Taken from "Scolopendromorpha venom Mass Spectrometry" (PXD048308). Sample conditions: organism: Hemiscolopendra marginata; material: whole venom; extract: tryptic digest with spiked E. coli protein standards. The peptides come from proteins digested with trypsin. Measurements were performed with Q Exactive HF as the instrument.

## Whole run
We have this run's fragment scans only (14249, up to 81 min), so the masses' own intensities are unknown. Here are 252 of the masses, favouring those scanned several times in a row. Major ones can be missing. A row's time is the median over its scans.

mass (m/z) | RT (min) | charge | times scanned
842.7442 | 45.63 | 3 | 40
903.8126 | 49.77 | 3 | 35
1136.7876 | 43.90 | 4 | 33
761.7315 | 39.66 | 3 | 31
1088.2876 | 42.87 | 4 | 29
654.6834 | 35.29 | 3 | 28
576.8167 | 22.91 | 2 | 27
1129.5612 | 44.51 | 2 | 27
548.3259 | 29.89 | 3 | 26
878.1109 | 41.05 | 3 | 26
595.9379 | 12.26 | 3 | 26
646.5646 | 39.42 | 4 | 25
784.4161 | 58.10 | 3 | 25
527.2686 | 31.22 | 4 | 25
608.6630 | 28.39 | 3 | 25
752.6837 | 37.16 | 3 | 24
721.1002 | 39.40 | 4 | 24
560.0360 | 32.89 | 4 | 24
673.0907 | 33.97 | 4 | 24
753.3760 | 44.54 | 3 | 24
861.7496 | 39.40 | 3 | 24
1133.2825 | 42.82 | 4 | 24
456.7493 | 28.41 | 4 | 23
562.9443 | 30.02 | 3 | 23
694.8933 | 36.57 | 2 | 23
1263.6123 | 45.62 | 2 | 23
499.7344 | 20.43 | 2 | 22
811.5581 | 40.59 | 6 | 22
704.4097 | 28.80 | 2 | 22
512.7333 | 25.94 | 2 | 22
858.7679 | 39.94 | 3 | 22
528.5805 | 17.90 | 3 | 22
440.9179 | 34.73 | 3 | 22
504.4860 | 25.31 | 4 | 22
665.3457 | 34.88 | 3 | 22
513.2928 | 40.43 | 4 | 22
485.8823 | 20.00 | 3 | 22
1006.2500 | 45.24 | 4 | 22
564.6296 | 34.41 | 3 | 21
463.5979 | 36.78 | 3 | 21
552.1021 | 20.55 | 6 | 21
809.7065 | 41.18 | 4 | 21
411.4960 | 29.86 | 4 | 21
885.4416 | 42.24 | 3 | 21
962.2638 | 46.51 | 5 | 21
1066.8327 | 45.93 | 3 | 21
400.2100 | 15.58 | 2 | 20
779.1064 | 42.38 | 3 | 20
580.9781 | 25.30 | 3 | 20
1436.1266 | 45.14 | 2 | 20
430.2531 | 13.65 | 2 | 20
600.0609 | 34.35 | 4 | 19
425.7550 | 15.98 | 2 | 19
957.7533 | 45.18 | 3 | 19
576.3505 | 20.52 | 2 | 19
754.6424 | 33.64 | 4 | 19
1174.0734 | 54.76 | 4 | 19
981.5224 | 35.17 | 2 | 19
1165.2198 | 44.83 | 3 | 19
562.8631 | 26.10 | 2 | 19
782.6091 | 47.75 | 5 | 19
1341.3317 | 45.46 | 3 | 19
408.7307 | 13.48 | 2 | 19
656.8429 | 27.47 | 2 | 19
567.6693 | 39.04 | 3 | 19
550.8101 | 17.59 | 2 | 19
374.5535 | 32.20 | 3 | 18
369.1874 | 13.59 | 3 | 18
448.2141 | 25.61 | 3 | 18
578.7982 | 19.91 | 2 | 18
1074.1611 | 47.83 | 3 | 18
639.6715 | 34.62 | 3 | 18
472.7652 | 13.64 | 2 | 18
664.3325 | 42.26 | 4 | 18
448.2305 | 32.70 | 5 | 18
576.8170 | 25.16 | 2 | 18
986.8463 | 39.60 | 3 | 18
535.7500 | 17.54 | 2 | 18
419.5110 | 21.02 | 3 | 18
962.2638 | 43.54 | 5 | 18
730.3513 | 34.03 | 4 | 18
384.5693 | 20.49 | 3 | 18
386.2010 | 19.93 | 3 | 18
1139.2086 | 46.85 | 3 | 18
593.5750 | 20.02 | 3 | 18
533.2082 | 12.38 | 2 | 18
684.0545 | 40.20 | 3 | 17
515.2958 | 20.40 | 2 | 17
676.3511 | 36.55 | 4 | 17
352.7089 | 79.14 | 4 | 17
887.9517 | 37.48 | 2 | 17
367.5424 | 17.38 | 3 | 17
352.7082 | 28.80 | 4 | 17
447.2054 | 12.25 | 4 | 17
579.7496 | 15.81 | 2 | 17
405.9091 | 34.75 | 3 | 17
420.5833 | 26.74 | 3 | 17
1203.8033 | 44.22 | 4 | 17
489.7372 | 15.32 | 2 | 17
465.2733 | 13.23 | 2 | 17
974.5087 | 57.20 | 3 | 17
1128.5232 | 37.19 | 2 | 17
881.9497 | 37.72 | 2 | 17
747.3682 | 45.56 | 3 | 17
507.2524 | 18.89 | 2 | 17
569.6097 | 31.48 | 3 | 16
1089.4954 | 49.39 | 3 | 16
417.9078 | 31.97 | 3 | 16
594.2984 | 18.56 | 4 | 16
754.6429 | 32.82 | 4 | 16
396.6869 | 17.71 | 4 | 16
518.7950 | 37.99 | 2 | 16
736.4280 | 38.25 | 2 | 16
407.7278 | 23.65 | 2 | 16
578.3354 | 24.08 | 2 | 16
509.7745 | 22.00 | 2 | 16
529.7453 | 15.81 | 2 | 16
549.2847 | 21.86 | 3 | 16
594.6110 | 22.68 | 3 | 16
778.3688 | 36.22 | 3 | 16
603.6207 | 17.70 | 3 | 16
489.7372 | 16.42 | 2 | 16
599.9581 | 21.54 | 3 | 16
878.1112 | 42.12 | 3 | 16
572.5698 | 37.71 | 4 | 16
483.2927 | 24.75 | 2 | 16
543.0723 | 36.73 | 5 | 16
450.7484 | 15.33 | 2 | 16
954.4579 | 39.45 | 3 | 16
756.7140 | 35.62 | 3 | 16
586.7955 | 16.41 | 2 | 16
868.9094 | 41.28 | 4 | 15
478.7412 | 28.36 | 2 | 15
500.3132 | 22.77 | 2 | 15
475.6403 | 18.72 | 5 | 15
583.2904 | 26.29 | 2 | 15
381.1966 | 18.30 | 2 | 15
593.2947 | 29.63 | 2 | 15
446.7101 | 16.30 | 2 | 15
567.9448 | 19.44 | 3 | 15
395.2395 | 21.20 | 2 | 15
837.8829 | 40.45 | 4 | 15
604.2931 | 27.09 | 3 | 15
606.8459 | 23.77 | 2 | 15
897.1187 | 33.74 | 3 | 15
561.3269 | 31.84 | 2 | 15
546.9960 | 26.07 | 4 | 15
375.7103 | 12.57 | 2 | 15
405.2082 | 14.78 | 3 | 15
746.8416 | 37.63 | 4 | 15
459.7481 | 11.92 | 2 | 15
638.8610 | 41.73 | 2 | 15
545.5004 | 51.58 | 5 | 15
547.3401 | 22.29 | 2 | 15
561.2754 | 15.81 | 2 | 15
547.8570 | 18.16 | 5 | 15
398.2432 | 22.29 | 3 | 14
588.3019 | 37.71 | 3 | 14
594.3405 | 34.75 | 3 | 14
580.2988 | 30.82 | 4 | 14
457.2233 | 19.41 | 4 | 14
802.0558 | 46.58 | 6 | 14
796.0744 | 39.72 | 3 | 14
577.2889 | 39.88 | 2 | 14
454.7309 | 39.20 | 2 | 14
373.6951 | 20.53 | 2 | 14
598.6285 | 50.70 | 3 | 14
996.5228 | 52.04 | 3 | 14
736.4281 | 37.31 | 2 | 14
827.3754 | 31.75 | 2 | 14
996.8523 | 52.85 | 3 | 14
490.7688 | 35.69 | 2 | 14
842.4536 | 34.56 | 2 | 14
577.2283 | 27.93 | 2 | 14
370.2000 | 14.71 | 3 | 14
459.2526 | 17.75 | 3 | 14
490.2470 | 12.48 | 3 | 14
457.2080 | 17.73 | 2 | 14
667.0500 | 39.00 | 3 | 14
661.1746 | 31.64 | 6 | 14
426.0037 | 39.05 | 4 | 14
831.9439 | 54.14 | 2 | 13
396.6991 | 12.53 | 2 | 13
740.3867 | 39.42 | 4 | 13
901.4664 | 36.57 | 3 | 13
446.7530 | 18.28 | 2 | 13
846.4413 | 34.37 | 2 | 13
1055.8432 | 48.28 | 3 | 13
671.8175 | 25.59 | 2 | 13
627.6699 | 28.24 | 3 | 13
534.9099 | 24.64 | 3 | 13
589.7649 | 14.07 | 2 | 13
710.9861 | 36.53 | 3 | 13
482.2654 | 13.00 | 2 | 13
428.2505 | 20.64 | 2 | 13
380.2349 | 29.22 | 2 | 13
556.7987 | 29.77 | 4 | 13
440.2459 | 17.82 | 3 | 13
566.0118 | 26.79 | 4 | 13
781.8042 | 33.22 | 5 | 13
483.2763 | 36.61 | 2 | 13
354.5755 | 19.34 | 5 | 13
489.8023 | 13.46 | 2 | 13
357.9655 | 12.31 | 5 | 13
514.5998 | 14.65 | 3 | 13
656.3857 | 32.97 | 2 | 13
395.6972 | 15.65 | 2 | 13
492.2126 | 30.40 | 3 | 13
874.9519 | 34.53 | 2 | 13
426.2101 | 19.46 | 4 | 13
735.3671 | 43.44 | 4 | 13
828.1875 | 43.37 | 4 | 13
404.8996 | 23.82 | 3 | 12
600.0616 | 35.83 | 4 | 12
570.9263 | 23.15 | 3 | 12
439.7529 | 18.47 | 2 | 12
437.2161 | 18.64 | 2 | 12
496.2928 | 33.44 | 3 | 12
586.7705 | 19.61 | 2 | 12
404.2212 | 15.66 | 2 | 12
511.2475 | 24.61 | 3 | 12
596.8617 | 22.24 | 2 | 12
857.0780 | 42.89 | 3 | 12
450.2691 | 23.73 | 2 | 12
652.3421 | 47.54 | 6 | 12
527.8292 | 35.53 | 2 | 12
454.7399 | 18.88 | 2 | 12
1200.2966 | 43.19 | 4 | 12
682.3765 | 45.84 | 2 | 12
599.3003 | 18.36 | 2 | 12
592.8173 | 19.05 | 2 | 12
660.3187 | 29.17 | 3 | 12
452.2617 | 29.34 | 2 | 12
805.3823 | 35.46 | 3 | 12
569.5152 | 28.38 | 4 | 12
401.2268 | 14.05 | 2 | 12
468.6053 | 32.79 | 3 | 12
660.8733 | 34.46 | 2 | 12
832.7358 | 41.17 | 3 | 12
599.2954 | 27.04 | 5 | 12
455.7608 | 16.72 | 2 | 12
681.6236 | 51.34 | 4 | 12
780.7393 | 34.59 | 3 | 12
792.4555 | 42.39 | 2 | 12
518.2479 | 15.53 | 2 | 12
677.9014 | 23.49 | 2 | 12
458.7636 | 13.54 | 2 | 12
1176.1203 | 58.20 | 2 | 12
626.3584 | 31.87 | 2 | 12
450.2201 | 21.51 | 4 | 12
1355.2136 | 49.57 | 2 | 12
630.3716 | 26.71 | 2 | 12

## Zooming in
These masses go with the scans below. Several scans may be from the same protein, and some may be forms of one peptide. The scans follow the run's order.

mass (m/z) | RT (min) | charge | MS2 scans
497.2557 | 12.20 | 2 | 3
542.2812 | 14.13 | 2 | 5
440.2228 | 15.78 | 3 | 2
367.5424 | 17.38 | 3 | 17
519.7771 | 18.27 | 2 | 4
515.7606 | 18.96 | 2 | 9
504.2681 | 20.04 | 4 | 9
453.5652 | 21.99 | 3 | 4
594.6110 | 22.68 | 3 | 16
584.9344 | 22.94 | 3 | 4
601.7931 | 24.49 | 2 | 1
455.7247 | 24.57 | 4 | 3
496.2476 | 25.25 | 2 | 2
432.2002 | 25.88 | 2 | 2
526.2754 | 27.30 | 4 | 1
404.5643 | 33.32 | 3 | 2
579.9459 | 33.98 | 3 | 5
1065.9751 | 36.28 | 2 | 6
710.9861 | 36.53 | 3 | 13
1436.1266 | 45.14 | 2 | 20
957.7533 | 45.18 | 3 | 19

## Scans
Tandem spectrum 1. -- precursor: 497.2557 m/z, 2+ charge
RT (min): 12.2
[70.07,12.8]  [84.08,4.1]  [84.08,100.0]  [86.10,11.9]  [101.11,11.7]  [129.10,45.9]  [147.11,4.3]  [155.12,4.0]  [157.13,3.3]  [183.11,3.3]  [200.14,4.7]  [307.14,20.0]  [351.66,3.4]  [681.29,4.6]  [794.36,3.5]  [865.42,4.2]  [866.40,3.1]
Peak assignments: {"y1": 147.11, "y2": 307.14, "y6": 681.29, "y8": 865.42, "b2": 200.14, "y1-H2O": 129.10, "b2-NH3": 183.11, "a1": 101.11, "Imm-K-NH3": 84.08, "Imm-L/I": 86.10}
Sequence: KAISATDC(+57.02)K, 99%
Protein: Venom protein (A0A646QCV0, Hemiscolopendra marginata)

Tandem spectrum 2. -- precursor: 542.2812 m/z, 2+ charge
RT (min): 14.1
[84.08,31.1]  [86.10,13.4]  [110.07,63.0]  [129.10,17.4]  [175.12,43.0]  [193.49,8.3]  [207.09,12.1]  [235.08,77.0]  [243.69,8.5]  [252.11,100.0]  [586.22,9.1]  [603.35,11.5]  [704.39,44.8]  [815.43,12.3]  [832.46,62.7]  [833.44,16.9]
Peak assignments: {"y1": 175.12, "y5": 603.35, "y6": 704.39, "y7": 832.46, "b2": 252.11, "y7-NH3": 815.43, "b2-NH3": 235.08, "Imm-L/I": 86.10, "Imm-H": 110.07}
Sequence: NHQTSEIVR, 99%
Protein: Venom protein (A0A646QDY4, Hemiscolopendra marginata)

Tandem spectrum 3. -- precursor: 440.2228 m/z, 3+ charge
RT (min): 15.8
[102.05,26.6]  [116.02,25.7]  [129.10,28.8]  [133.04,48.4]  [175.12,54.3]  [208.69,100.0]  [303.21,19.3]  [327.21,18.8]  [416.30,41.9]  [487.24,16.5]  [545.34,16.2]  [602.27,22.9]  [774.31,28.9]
Peak assignments: {"y1": 175.12, "y2": 303.21, "y3": 416.30, "y4": 545.34, "b2": 327.21, "b3": 487.24, "b4": 602.27, "b6": 774.31, "Imm-E": 102.05, "Imm-C(cam)": 133.04}
Sequence: (+57.02)-RIC(+57.02)DGDELKR, 70%
Protein: Venom protein (A0A646QJ12, Hemiscolopendra marginata), if the peptide is right

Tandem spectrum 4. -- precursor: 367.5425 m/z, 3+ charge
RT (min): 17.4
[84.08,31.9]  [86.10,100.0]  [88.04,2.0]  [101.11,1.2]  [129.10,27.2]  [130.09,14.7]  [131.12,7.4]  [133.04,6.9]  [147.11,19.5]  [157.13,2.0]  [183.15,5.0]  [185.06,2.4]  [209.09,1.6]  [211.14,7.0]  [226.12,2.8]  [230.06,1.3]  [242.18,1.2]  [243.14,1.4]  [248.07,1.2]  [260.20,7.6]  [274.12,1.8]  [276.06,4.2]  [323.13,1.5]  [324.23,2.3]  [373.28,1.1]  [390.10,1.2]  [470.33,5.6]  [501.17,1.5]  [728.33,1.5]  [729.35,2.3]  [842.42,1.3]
Peak assignments: no assignments
Sequence: no peptide assigned

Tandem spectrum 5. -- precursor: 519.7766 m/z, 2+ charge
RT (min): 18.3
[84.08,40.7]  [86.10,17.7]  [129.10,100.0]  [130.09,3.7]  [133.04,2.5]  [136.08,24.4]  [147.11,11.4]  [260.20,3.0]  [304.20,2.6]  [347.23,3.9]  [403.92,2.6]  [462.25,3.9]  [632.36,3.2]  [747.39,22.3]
Peak assignments: {"y1": 147.11, "y2": 260.20, "y3": 347.23, "y4": 462.25, "y6": 632.36, "y7": 747.39, "y1-H2O": 129.10, "y1-NH3": 130.09, "Imm-K-NH3": 84.08, "Imm-L/I": 86.10, "Imm-Y": 136.08}
Sequence: YKDAVDSLK, 99%
Protein: Venom protein (A0A646QCE5, Hemiscolopendra marginata)

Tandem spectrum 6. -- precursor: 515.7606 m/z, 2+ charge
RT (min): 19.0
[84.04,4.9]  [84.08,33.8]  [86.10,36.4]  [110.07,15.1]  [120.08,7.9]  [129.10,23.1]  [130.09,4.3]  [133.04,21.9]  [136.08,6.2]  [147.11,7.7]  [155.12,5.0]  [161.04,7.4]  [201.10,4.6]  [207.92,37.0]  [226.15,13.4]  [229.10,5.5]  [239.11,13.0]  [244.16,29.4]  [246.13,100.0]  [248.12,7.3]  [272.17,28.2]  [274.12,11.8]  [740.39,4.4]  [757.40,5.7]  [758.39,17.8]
Peak assignments: {"y1": 147.11, "y2": 244.16, "y6": 757.40, "b2": 274.12, "y1-H2O": 129.10, "y1-NH3": 130.09, "y2-H2O": 226.15, "y6-NH3": 740.39, "a1": 133.04, "a2": 246.13, "int. HT": 239.11, "Imm-Q-NH3": 84.04, "Imm-K-NH3": 84.08, "Imm-L/I": 86.10, "Imm-H": 110.07, "Imm-F": 120.08}
Sequence: C(+57.02)IFQHTPK, 90%
Protein: Cysteine-rich venom protein (A0A646QFR5, Hemiscolopendra marginata)

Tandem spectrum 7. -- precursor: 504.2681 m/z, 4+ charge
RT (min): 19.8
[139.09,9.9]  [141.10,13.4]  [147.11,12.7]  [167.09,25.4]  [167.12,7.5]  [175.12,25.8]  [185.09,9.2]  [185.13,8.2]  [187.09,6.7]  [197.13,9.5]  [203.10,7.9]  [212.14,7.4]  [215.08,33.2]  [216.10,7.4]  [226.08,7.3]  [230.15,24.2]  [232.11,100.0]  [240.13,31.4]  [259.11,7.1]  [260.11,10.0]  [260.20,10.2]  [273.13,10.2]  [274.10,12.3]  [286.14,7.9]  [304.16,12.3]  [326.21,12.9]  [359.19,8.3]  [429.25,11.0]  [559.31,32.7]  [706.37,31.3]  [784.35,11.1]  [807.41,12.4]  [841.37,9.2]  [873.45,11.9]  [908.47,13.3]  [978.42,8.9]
Peak assignments: no assignments
Sequence: no peptide assigned

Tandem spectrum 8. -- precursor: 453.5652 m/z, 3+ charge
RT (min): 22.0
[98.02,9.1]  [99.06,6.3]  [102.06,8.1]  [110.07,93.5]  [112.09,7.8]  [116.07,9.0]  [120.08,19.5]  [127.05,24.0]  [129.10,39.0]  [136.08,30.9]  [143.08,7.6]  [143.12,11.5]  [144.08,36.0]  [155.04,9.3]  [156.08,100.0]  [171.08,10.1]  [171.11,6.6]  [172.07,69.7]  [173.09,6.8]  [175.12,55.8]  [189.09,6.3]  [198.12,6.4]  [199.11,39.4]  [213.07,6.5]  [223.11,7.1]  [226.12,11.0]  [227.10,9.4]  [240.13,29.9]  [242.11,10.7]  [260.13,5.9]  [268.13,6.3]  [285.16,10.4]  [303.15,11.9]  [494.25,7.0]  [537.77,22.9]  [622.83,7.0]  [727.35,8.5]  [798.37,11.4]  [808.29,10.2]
Peak assignments: {"y1": 175.12, "y8 2+": 494.25, "y9 2+": 537.77, "y11 2+": 622.83, "b2": 172.07, "b3": 285.16, "y5-NH3": 727.35, "b2-NH3": 155.04, "b3-NH3": 268.13, "a2": 144.08, "Imm-R-NH3": 112.09, "Imm-Y": 136.08}
Sequence: NGISTAASYYRR, 90%
Protein: Venom protein (A0A646QCE5, Hemiscolopendra marginata)

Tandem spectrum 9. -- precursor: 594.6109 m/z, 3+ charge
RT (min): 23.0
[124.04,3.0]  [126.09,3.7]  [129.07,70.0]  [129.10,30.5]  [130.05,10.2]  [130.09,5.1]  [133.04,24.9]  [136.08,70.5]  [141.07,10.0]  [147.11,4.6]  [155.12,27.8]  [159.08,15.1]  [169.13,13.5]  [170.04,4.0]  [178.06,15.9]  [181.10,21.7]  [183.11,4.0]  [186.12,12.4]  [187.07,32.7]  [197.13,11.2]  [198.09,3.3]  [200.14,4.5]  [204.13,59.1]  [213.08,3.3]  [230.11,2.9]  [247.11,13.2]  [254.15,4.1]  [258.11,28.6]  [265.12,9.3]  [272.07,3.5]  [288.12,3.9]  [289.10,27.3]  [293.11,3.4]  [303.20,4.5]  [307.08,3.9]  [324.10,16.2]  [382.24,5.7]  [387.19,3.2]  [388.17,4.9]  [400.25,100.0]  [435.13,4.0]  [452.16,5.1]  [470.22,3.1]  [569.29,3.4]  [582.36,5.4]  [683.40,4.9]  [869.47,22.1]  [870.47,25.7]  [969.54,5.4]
Peak assignments: no assignments
Sequence: no confident match

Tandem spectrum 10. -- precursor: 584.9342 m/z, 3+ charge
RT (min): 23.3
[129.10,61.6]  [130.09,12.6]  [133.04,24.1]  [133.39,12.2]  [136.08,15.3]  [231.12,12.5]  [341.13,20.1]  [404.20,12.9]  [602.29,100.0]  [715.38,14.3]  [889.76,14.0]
Peak assignments: {"y3": 404.20, "y5": 602.29, "y6": 715.38, "y1-H2O": 129.10, "y1-NH3": 130.09, "Imm-C(cam)": 133.04}
Sequence: KC(+57.02)M(+15.99)TNC(+57.02)NLLPTC(+57.02)PK, 60%
Protein: SLPTX10 (SLPTX10, A0A4D5RA37, Scolopendra viridis), if the peptide is right

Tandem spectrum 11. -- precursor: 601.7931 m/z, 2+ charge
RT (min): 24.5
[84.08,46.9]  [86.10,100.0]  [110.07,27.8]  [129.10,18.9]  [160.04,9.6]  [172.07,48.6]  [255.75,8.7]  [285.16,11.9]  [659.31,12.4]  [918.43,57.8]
Peak assignments: {"y5": 659.31, "y8": 918.43, "b2": 172.07, "b3": 285.16, "Imm-L/I": 86.10}
Sequence: NGISTAASYYR, 90%
Protein: Venom protein (A0A646QCE5, Hemiscolopendra marginata)

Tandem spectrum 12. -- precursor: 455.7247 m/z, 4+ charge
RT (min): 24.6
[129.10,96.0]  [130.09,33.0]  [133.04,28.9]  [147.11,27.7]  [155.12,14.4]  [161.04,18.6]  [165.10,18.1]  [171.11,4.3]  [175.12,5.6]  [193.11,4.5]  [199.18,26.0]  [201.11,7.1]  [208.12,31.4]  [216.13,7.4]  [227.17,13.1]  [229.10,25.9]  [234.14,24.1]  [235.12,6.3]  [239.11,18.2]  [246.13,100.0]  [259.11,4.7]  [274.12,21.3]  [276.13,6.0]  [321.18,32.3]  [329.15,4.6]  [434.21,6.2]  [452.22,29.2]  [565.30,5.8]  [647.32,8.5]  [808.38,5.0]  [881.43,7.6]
Peak assignments: {"y1": 147.11, "y2": 234.14, "y3": 321.18, "y4": 452.22, "y5": 565.30, "y7": 808.38, "b2": 274.12, "y1-H2O": 129.10, "y1-NH3": 130.09, "y2-H2O": 216.13, "y4-H2O": 434.21, "a1": 133.04, "a2": 246.13, "int. HT": 239.11, "int. FQ": 276.13}
Sequence: C(+57.02)IFQHTPKDQLMSSK, 99%
Protein: Cysteine-rich venom protein (A0A646QFR5, Hemiscolopendra marginata)

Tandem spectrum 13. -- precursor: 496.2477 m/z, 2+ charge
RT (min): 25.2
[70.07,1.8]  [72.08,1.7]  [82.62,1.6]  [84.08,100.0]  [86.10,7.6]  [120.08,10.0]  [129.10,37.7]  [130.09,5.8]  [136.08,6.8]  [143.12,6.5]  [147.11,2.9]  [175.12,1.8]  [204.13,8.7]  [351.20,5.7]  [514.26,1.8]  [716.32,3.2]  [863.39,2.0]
Peak assignments: {"y1": 147.11, "y2": 204.13, "y3": 351.20, "y4": 514.26, "y6": 716.32, "y7": 863.39, "y1-H2O": 129.10, "y1-NH3": 130.09, "Imm-K-NH3": 84.08, "Imm-F": 120.08, "Imm-Y": 136.08}
Sequence: KFSDYFGK, 99%
Protein: Venom protein (A0A646QFF7, Hemiscolopendra marginata)

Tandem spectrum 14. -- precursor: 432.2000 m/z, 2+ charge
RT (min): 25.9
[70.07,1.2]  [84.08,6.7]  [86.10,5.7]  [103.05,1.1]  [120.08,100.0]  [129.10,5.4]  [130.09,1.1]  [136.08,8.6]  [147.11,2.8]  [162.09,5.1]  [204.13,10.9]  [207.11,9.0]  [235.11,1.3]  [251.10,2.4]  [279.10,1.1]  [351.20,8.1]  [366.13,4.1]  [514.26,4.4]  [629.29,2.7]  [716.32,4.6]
Against scan 13, this peptide measures about 128.10 Da lighter. Shared peaks include that scan's y1, y2, y3, y4 and y6.
Peak assignments: {"y1": 147.11, "y2": 204.13, "y3": 351.20, "y4": 514.26, "y5": 629.29, "y6": 716.32, "b2": 235.11, "y1-H2O": 129.10, "y1-NH3": 130.09, "a2": 207.11, "int. DY-CO": 251.10, "int. DY": 279.10, "int. SDY": 366.13, "Imm-K-NH3": 84.08, "Imm-F": 120.08, "Imm-Y": 136.08}
Sequence: FSDYFGK, 99%
Protein: Venom protein (A0A646QFF7, Hemiscolopendra marginata)

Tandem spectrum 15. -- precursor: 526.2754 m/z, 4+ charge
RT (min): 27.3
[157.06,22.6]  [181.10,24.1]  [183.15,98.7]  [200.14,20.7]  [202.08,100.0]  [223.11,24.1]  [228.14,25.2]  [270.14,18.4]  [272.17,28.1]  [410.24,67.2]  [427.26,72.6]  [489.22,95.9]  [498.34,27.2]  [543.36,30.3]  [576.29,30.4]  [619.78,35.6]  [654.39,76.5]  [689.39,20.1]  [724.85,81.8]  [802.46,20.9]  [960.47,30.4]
Peak assignments: {"y2": 272.17, "y4": 489.22, "y10 2+": 619.78, "y12 2+": 724.85, "b4": 427.26, "b6": 654.39, "b4-NH3": 410.24, "int. QV-CO": 200.14, "int. QV": 228.14}
Sequence: KGLQVQPLTETRFDGC(+57.02)PR, 90%
Protein: Venom protein (A0A646QE43, Hemiscolopendra marginata)

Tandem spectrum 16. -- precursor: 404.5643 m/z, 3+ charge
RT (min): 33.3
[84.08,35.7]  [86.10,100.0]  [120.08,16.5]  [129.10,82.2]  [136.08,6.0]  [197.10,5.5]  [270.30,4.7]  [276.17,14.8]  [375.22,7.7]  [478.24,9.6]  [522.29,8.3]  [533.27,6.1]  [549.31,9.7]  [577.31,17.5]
Peak assignments: {"y3": 375.22, "y4": 522.29, "b4": 478.24, "b5": 577.31, "b2-NH3": 197.10, "a5": 549.31, "int. FK": 276.17, "Imm-K-NH3": 84.08, "Imm-L/I": 86.10, "Imm-F": 120.08, "Imm-Y": 136.08}
Sequence: GRYTVIFKDL, 90%
Protein: Venom protein (A0A646QCV0, Hemiscolopendra marginata)

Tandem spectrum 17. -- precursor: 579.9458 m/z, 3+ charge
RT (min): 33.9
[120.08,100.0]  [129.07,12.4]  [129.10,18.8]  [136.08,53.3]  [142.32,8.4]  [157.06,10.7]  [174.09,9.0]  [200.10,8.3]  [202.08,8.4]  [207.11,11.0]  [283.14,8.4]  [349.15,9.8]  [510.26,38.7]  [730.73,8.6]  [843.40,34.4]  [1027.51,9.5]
Peak assignments: {"y3 2+": 207.11, "y4": 510.26, "y7": 843.40, "y9": 1027.51, "b2": 202.08, "b3": 349.15, "y1-H2O": 129.10, "a2": 174.09, "int. AQ": 200.10, "Imm-F": 120.08, "Imm-Y": 136.08}
Sequence: NSFYAQALGEFPHEK, 90%
Protein: Venom protein (A0A646QFF7, Hemiscolopendra marginata)

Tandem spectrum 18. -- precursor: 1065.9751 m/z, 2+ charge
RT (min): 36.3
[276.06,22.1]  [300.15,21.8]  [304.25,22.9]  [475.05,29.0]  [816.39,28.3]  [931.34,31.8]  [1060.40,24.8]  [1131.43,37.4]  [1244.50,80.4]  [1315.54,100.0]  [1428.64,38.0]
Peak assignments: {"y6": 931.34, "y7": 1060.40, "y8": 1131.43, "y9": 1244.50, "y10": 1315.54, "y11": 1428.64, "b3": 300.15, "b7": 816.39, "int. C(+57.02)D": 276.06}
Sequence: GEIC(+57.02)DKLALAELC(+57.02)C(+57.02)YC(+57.02)R, 90%
Protein: Venom protein (A0A646QJ12, Hemiscolopendra marginata)

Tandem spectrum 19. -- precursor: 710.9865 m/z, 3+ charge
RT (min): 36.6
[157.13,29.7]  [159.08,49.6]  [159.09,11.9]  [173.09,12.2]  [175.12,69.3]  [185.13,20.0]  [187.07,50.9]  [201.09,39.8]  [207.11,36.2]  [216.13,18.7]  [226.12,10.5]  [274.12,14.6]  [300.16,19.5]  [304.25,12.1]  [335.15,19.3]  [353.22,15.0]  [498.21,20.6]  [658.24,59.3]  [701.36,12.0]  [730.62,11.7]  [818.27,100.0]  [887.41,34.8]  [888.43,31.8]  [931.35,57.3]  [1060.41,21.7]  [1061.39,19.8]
The same neutral mass as scan 18, in a different charge state and at about the same time. The peaks in common include scan 18's b3, y6 and y7.
Peak assignments: {"y1": 175.12, "y2": 335.15, "y3": 498.21, "y4": 658.24, "y5": 818.27, "y6": 931.35, "y7": 1060.41, "b2": 187.07, "b3": 300.16, "b8": 887.41, "a2": 159.08, "int. LA-CO": 157.13, "int. AE-CO": 173.09, "int. LA": 185.13, "int. AE": 201.09, "int. IC(+57.02)": 274.12}
Sequence: GEIC(+57.02)DKLALAELC(+57.02)C(+57.02)YC(+57.02)R, 99%
Protein: Venom protein (A0A646QJ12, Hemiscolopendra marginata)

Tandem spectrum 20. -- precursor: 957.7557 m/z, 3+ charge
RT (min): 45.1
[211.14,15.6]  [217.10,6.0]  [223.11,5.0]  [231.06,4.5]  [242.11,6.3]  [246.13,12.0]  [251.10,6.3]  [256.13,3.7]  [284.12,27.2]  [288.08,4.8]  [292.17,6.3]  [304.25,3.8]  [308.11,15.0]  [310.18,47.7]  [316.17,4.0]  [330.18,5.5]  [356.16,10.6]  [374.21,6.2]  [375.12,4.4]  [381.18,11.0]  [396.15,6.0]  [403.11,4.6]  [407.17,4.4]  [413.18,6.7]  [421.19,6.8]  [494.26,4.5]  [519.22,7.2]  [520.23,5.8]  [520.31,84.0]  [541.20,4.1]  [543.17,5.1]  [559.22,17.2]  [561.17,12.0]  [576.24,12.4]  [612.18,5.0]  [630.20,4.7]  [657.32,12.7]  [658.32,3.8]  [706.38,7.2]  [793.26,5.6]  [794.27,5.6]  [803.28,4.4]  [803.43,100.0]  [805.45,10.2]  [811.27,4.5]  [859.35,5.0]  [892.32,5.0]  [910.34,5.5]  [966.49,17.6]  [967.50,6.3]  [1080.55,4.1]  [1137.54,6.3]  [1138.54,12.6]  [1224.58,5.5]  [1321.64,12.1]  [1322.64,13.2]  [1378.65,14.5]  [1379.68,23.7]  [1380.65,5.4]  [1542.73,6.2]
Peak assignments: {"y2": 310.18, "y4": 520.31, "y6": 706.38, "y7": 803.43, "y8": 966.49, "y9": 1080.55, "y10": 1137.54, "y11": 1224.58, "y12": 1321.64, "y13": 1378.65, "b6": 561.17, "b8": 811.27, "b9": 910.34, "y2-H2O": 292.17, "b6-H2O": 543.17, "b7-H2O": 630.20, "b8-H2O": 793.26, "b9-H2O": 892.32, "int. PI": 211.14, "int. SY-CO": 223.11, "int. DD": 231.06, "int. GPS": 242.11, "int. SY": 251.10, "int. PGE": 284.12, "int. FC(+57.02)": 308.11, "int. PSGN": 356.16, "int. PGEP": 381.18, "int. DDGD": 403.11, "int. VFC(+57.02)": 407.17, "int. FC(+57.02)L": 421.19, "int. PGEPI": 494.26, "int. PSGNY": 519.22, "int. PGEPIY": 657.32, "y12 M+1": 1322.64}
Sequence: SADDGDSYVFC(+57.02)LYGPSGNYPGEPIYK, 99%
Protein: Cysteine-rich venom protein (A0A646QFR5, Hemiscolopendra marginata)

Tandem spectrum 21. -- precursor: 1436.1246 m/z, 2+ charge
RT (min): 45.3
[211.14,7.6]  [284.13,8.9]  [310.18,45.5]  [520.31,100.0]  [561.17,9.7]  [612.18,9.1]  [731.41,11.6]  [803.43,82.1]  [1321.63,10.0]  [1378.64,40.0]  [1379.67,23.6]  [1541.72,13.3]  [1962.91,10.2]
Same neutral mass as scan 20, at another charge and at about the same time. The peaks in common include that scan's b6, y2, y4, y7, y12 and y13.
Peak assignments: {"y2": 310.18, "y4": 520.31, "y7": 803.43, "y12": 1321.63, "y13": 1378.64, "y14": 1541.72, "b6": 561.17, "int. PI": 211.14, "int. PGE": 284.13}
Sequence: SADDGDSYVFC(+57.02)LYGPSGNYPGEPIYK, 90%
Protein: Cysteine-rich venom protein (A0A646QFR5, Hemiscolopendra marginata)

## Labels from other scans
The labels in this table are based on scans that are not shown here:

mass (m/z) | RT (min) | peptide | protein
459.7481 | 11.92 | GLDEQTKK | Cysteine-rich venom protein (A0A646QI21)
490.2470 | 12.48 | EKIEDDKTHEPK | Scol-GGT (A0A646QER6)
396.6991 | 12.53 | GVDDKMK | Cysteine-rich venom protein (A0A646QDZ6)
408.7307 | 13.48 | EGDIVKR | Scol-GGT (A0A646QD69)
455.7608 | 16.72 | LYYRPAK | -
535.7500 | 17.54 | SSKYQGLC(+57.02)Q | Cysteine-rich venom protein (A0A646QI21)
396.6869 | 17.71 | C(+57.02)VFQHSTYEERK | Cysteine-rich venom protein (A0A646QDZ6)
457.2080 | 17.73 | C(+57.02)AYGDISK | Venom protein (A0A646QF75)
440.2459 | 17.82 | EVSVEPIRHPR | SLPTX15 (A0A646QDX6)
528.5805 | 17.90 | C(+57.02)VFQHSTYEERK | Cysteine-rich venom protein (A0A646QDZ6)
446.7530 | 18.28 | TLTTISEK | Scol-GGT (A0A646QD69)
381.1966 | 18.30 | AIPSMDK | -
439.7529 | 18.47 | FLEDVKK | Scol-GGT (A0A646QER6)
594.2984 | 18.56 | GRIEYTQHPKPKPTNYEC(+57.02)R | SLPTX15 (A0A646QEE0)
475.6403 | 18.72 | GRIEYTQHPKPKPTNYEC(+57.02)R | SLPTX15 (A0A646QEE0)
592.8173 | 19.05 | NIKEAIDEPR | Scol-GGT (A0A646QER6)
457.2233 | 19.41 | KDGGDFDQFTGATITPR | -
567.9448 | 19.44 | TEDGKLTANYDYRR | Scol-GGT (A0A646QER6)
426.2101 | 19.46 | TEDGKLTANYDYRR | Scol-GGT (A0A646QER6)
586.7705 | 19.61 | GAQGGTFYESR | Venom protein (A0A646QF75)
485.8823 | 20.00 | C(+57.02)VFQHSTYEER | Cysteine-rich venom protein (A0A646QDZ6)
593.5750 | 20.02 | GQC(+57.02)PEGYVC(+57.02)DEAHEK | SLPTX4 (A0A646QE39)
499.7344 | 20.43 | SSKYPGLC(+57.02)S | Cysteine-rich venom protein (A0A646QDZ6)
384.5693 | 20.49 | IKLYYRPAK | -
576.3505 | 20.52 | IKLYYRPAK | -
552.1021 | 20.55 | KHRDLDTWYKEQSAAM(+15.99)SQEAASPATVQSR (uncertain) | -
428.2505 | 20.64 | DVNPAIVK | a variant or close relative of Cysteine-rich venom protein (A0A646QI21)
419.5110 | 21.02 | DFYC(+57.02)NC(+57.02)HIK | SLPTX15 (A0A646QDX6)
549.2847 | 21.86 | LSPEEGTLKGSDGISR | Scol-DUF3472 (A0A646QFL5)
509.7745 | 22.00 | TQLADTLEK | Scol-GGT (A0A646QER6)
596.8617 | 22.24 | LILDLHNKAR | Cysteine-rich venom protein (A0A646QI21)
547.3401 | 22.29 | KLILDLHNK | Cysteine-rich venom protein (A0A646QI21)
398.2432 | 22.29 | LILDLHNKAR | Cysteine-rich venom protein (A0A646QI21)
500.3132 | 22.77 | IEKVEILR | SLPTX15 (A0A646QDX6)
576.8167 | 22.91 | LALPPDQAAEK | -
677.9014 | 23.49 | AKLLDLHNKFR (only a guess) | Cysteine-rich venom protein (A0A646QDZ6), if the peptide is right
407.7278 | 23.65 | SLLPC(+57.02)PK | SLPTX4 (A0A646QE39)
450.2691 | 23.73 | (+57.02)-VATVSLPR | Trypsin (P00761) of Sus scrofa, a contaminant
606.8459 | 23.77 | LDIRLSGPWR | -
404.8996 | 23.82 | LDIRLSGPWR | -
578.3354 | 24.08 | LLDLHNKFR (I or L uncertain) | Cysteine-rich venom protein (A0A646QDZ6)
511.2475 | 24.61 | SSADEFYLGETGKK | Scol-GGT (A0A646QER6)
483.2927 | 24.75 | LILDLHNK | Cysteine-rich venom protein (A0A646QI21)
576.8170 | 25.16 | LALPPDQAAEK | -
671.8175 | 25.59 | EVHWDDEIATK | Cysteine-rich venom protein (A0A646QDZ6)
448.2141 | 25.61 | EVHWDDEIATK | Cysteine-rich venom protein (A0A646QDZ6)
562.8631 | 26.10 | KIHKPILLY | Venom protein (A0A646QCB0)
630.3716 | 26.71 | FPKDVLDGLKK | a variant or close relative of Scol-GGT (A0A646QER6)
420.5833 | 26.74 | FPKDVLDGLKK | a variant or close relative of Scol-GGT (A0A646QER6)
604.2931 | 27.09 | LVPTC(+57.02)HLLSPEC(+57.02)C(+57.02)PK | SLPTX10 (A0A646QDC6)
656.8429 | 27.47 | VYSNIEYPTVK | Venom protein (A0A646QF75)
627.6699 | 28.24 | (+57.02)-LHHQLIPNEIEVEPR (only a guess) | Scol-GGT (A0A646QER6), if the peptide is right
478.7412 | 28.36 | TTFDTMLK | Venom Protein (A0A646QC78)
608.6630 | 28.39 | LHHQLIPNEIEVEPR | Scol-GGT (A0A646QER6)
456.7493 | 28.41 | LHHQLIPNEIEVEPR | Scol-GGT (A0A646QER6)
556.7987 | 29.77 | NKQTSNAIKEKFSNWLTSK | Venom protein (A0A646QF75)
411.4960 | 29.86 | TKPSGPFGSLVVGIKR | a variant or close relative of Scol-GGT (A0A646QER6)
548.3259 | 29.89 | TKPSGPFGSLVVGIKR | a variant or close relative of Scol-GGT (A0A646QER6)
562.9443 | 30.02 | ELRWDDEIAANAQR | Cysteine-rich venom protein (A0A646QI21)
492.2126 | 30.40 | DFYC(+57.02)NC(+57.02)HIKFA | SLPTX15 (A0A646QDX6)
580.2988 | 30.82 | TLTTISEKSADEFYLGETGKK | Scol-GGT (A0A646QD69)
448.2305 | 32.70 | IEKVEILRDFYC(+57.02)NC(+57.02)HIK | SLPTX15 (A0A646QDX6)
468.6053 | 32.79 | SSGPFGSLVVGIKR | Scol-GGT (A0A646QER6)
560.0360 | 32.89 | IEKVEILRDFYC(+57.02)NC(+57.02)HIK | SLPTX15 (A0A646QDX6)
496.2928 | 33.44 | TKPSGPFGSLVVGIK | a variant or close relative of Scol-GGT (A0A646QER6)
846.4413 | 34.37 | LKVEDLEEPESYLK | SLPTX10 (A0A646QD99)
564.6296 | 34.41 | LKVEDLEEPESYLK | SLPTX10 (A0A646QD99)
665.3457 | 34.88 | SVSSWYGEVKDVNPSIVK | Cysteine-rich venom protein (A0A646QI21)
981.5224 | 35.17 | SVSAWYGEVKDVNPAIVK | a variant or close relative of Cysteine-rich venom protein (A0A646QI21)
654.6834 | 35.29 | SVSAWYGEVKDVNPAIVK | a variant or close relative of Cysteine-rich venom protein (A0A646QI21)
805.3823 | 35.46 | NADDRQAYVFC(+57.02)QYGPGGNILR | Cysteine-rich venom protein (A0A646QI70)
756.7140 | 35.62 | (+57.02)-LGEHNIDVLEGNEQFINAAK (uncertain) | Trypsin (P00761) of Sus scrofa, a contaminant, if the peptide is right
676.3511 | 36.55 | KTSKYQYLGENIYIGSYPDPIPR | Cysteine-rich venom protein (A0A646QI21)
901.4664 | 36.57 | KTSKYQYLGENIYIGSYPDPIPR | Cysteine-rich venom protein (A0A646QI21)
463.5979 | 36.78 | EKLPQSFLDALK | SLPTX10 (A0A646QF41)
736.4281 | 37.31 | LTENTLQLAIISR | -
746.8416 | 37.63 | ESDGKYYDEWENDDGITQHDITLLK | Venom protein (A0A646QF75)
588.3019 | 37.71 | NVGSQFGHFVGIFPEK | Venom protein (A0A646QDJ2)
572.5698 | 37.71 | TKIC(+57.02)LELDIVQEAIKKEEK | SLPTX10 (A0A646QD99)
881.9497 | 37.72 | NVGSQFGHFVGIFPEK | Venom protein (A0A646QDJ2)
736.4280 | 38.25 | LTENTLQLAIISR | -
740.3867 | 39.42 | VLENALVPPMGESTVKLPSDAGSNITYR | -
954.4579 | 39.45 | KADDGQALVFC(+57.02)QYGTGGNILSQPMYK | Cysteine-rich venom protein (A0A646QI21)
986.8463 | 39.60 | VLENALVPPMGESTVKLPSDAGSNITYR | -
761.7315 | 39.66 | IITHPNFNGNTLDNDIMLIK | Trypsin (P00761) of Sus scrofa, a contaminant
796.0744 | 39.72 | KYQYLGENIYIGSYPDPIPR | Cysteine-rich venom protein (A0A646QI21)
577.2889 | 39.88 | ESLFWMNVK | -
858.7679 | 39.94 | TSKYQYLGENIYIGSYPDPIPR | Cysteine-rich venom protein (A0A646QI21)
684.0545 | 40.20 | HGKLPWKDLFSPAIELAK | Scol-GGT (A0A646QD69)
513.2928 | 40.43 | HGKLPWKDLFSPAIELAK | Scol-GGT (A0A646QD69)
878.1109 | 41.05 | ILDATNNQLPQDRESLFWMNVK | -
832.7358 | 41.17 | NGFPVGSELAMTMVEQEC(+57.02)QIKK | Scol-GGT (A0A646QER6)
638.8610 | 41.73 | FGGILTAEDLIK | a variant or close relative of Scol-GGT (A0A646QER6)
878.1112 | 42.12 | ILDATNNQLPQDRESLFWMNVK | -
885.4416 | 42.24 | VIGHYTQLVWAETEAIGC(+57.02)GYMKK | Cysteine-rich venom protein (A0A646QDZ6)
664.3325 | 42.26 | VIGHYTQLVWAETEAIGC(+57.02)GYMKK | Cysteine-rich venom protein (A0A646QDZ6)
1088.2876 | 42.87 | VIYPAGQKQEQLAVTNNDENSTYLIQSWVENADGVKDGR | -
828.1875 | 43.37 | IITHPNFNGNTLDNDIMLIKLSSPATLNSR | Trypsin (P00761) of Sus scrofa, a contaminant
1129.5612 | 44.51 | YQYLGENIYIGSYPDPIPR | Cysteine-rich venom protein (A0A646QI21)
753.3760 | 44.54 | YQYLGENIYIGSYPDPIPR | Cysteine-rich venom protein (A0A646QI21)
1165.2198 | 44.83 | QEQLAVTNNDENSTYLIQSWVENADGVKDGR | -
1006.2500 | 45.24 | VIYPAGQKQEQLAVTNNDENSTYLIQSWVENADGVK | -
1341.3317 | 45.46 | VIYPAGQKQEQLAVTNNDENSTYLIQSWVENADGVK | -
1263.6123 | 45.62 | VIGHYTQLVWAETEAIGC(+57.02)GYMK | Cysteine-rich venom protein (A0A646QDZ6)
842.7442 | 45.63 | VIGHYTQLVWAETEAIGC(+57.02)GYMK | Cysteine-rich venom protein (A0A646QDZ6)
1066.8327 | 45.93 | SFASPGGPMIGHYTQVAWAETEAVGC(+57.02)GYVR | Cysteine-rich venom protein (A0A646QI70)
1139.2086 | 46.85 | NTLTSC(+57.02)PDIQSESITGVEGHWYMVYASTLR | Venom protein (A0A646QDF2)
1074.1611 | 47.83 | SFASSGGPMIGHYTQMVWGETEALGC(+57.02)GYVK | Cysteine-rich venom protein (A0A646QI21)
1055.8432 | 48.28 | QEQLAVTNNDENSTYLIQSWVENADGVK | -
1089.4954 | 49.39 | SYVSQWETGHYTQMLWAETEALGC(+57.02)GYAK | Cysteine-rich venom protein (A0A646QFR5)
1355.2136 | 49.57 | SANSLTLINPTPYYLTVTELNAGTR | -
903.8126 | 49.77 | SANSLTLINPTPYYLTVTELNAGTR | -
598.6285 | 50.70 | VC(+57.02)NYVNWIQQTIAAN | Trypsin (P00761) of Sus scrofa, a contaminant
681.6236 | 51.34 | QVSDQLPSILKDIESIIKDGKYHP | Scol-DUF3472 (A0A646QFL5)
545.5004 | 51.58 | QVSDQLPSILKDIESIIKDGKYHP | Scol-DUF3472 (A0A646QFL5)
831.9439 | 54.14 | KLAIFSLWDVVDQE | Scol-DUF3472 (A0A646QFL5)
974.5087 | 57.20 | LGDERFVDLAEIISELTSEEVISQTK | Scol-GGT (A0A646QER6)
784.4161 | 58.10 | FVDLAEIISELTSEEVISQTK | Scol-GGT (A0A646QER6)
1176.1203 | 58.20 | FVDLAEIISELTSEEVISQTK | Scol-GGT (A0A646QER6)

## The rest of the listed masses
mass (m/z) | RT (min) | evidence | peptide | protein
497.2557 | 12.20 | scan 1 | KAISATDC(+57.02)K | Venom protein (A0A646QCV0)
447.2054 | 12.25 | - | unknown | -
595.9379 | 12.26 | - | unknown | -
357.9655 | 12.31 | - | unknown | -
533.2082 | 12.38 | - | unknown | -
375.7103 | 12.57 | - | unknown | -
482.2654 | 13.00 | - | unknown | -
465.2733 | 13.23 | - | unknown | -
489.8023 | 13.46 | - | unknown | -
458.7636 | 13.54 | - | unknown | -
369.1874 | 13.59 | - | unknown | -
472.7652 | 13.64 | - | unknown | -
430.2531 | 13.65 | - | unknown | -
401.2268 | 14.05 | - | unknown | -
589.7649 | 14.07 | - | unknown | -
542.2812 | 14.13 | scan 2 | NHQTSEIVR | Venom protein (A0A646QDY4)
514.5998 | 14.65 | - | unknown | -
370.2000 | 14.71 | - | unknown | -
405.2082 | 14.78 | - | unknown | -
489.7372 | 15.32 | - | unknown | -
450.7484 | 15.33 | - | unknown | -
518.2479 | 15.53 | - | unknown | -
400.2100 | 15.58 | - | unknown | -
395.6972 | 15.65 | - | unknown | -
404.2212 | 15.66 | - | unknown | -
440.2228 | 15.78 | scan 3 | (+57.02)-RIC(+57.02)DGDELKR (uncertain) | Venom protein (A0A646QJ12), if the peptide is right
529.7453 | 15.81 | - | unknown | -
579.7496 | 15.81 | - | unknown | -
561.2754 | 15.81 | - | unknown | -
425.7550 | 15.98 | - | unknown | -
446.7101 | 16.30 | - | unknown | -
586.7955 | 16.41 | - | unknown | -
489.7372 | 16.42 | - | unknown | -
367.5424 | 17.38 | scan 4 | unknown | -
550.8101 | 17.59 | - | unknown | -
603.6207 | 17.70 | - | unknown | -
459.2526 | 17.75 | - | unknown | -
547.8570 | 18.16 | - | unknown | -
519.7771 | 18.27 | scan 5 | YKDAVDSLK | Venom protein (A0A646QCE5)
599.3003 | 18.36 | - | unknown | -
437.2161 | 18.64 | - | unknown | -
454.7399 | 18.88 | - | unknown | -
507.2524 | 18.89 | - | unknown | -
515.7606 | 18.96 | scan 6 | C(+57.02)IFQHTPK | Cysteine-rich venom protein (A0A646QFR5)
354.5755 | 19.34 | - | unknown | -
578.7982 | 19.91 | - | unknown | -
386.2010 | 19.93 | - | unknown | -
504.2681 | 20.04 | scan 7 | unknown | -
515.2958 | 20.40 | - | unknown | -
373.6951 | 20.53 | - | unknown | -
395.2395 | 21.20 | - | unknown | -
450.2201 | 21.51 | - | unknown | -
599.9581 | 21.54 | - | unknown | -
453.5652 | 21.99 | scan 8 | NGISTAASYYRR | Venom protein (A0A646QCE5)
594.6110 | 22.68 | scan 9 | unknown | -
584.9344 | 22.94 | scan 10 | KC(+57.02)M(+15.99)TNC(+57.02)NLLPTC(+57.02)PK (uncertain) | SLPTX10, if the peptide is right
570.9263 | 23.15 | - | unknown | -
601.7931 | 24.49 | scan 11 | NGISTAASYYR | Venom protein (A0A646QCE5)
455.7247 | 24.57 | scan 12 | C(+57.02)IFQHTPKDQLMSSK | Cysteine-rich venom protein (A0A646QFR5)
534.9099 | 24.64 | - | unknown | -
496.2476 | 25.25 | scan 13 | KFSDYFGK | Venom protein (A0A646QFF7)
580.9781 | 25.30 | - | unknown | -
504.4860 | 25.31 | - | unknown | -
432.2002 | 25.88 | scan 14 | FSDYFGK | Venom protein (A0A646QFF7)
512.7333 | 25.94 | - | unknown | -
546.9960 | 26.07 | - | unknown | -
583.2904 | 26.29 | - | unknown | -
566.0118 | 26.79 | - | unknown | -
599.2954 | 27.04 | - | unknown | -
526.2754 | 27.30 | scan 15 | KGLQVQPLTETRFDGC(+57.02)PR | Venom protein (A0A646QE43)
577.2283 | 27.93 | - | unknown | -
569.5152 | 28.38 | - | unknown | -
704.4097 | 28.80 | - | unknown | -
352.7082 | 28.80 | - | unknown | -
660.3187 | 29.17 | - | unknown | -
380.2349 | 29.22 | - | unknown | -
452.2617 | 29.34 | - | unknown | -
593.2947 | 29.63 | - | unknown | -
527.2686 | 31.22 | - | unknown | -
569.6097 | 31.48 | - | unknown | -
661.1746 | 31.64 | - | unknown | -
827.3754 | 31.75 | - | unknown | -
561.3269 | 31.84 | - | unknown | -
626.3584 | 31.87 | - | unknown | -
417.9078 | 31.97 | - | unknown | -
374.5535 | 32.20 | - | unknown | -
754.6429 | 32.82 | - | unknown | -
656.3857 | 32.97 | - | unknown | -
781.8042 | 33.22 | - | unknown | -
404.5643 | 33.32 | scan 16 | GRYTVIFKDL | Venom protein (A0A646QCV0)
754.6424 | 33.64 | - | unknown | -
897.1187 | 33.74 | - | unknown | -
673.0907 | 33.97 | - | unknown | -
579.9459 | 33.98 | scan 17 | NSFYAQALGEFPHEK | Venom protein (A0A646QFF7)
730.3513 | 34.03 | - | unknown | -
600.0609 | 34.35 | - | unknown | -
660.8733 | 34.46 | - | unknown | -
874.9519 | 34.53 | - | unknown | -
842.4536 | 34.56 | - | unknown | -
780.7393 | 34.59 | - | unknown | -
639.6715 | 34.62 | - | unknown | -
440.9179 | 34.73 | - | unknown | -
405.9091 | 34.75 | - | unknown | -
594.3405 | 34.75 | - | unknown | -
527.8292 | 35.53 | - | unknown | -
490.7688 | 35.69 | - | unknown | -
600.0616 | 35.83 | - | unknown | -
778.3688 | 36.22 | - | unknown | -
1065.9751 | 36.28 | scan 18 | GEIC(+57.02)DKLALAELC(+57.02)C(+57.02)YC(+57.02)R | Venom protein (A0A646QJ12)
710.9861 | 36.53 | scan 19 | GEIC(+57.02)DKLALAELC(+57.02)C(+57.02)YC(+57.02)R | Venom protein (A0A646QJ12)
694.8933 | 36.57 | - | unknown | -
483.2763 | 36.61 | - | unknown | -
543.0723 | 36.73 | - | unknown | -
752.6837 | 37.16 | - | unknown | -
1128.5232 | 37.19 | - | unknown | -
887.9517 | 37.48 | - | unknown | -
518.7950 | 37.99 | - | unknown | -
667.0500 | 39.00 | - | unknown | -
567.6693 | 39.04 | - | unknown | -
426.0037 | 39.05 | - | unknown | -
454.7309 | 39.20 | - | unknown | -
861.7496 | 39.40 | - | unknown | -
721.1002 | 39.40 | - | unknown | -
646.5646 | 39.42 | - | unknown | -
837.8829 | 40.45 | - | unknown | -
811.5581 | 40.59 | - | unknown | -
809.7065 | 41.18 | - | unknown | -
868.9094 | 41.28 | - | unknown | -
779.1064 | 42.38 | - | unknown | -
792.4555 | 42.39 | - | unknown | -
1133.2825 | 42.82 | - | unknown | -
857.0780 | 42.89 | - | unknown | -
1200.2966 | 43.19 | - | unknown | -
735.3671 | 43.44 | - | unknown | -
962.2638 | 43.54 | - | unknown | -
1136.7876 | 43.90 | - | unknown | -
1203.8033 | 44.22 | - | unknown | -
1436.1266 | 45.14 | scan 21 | SADDGDSYVFC(+57.02)LYGPSGNYPGEPIYK | Cysteine-rich venom protein (A0A646QFR5)
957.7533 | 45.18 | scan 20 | SADDGDSYVFC(+57.02)LYGPSGNYPGEPIYK | Cysteine-rich venom protein (A0A646QFR5)
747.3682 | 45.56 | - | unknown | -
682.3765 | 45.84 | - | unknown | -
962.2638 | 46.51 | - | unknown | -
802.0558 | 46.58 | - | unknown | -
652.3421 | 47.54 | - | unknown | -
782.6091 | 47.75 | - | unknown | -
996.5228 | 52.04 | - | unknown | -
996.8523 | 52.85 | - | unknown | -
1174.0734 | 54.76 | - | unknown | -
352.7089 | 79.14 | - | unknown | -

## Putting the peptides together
- Scans 1 and 16: 2 peptides of Venom protein (A0A646QCV0, Hemiscolopendra marginata). These scans cover residues 33-41 and 71-80 of its 80 residues.
- Scans 5, 8 and 11: 3 peptides of Venom protein (A0A646QCE5, Hemiscolopendra marginata). These scans cover residues 96-104 and 259-270 of its 372 residues.
- Scans 6, 12, 20 and 21: 3 peptides of Cysteine-rich venom protein (A0A646QFR5, Hemiscolopendra marginata). These scans cover residues 85-99 and 165-190 of its 211 residues.
- Scans 13, 14 and 17: 3 peptides of Venom protein (A0A646QFF7, Hemiscolopendra marginata). These scans cover residues 171-193 of its 196 residues.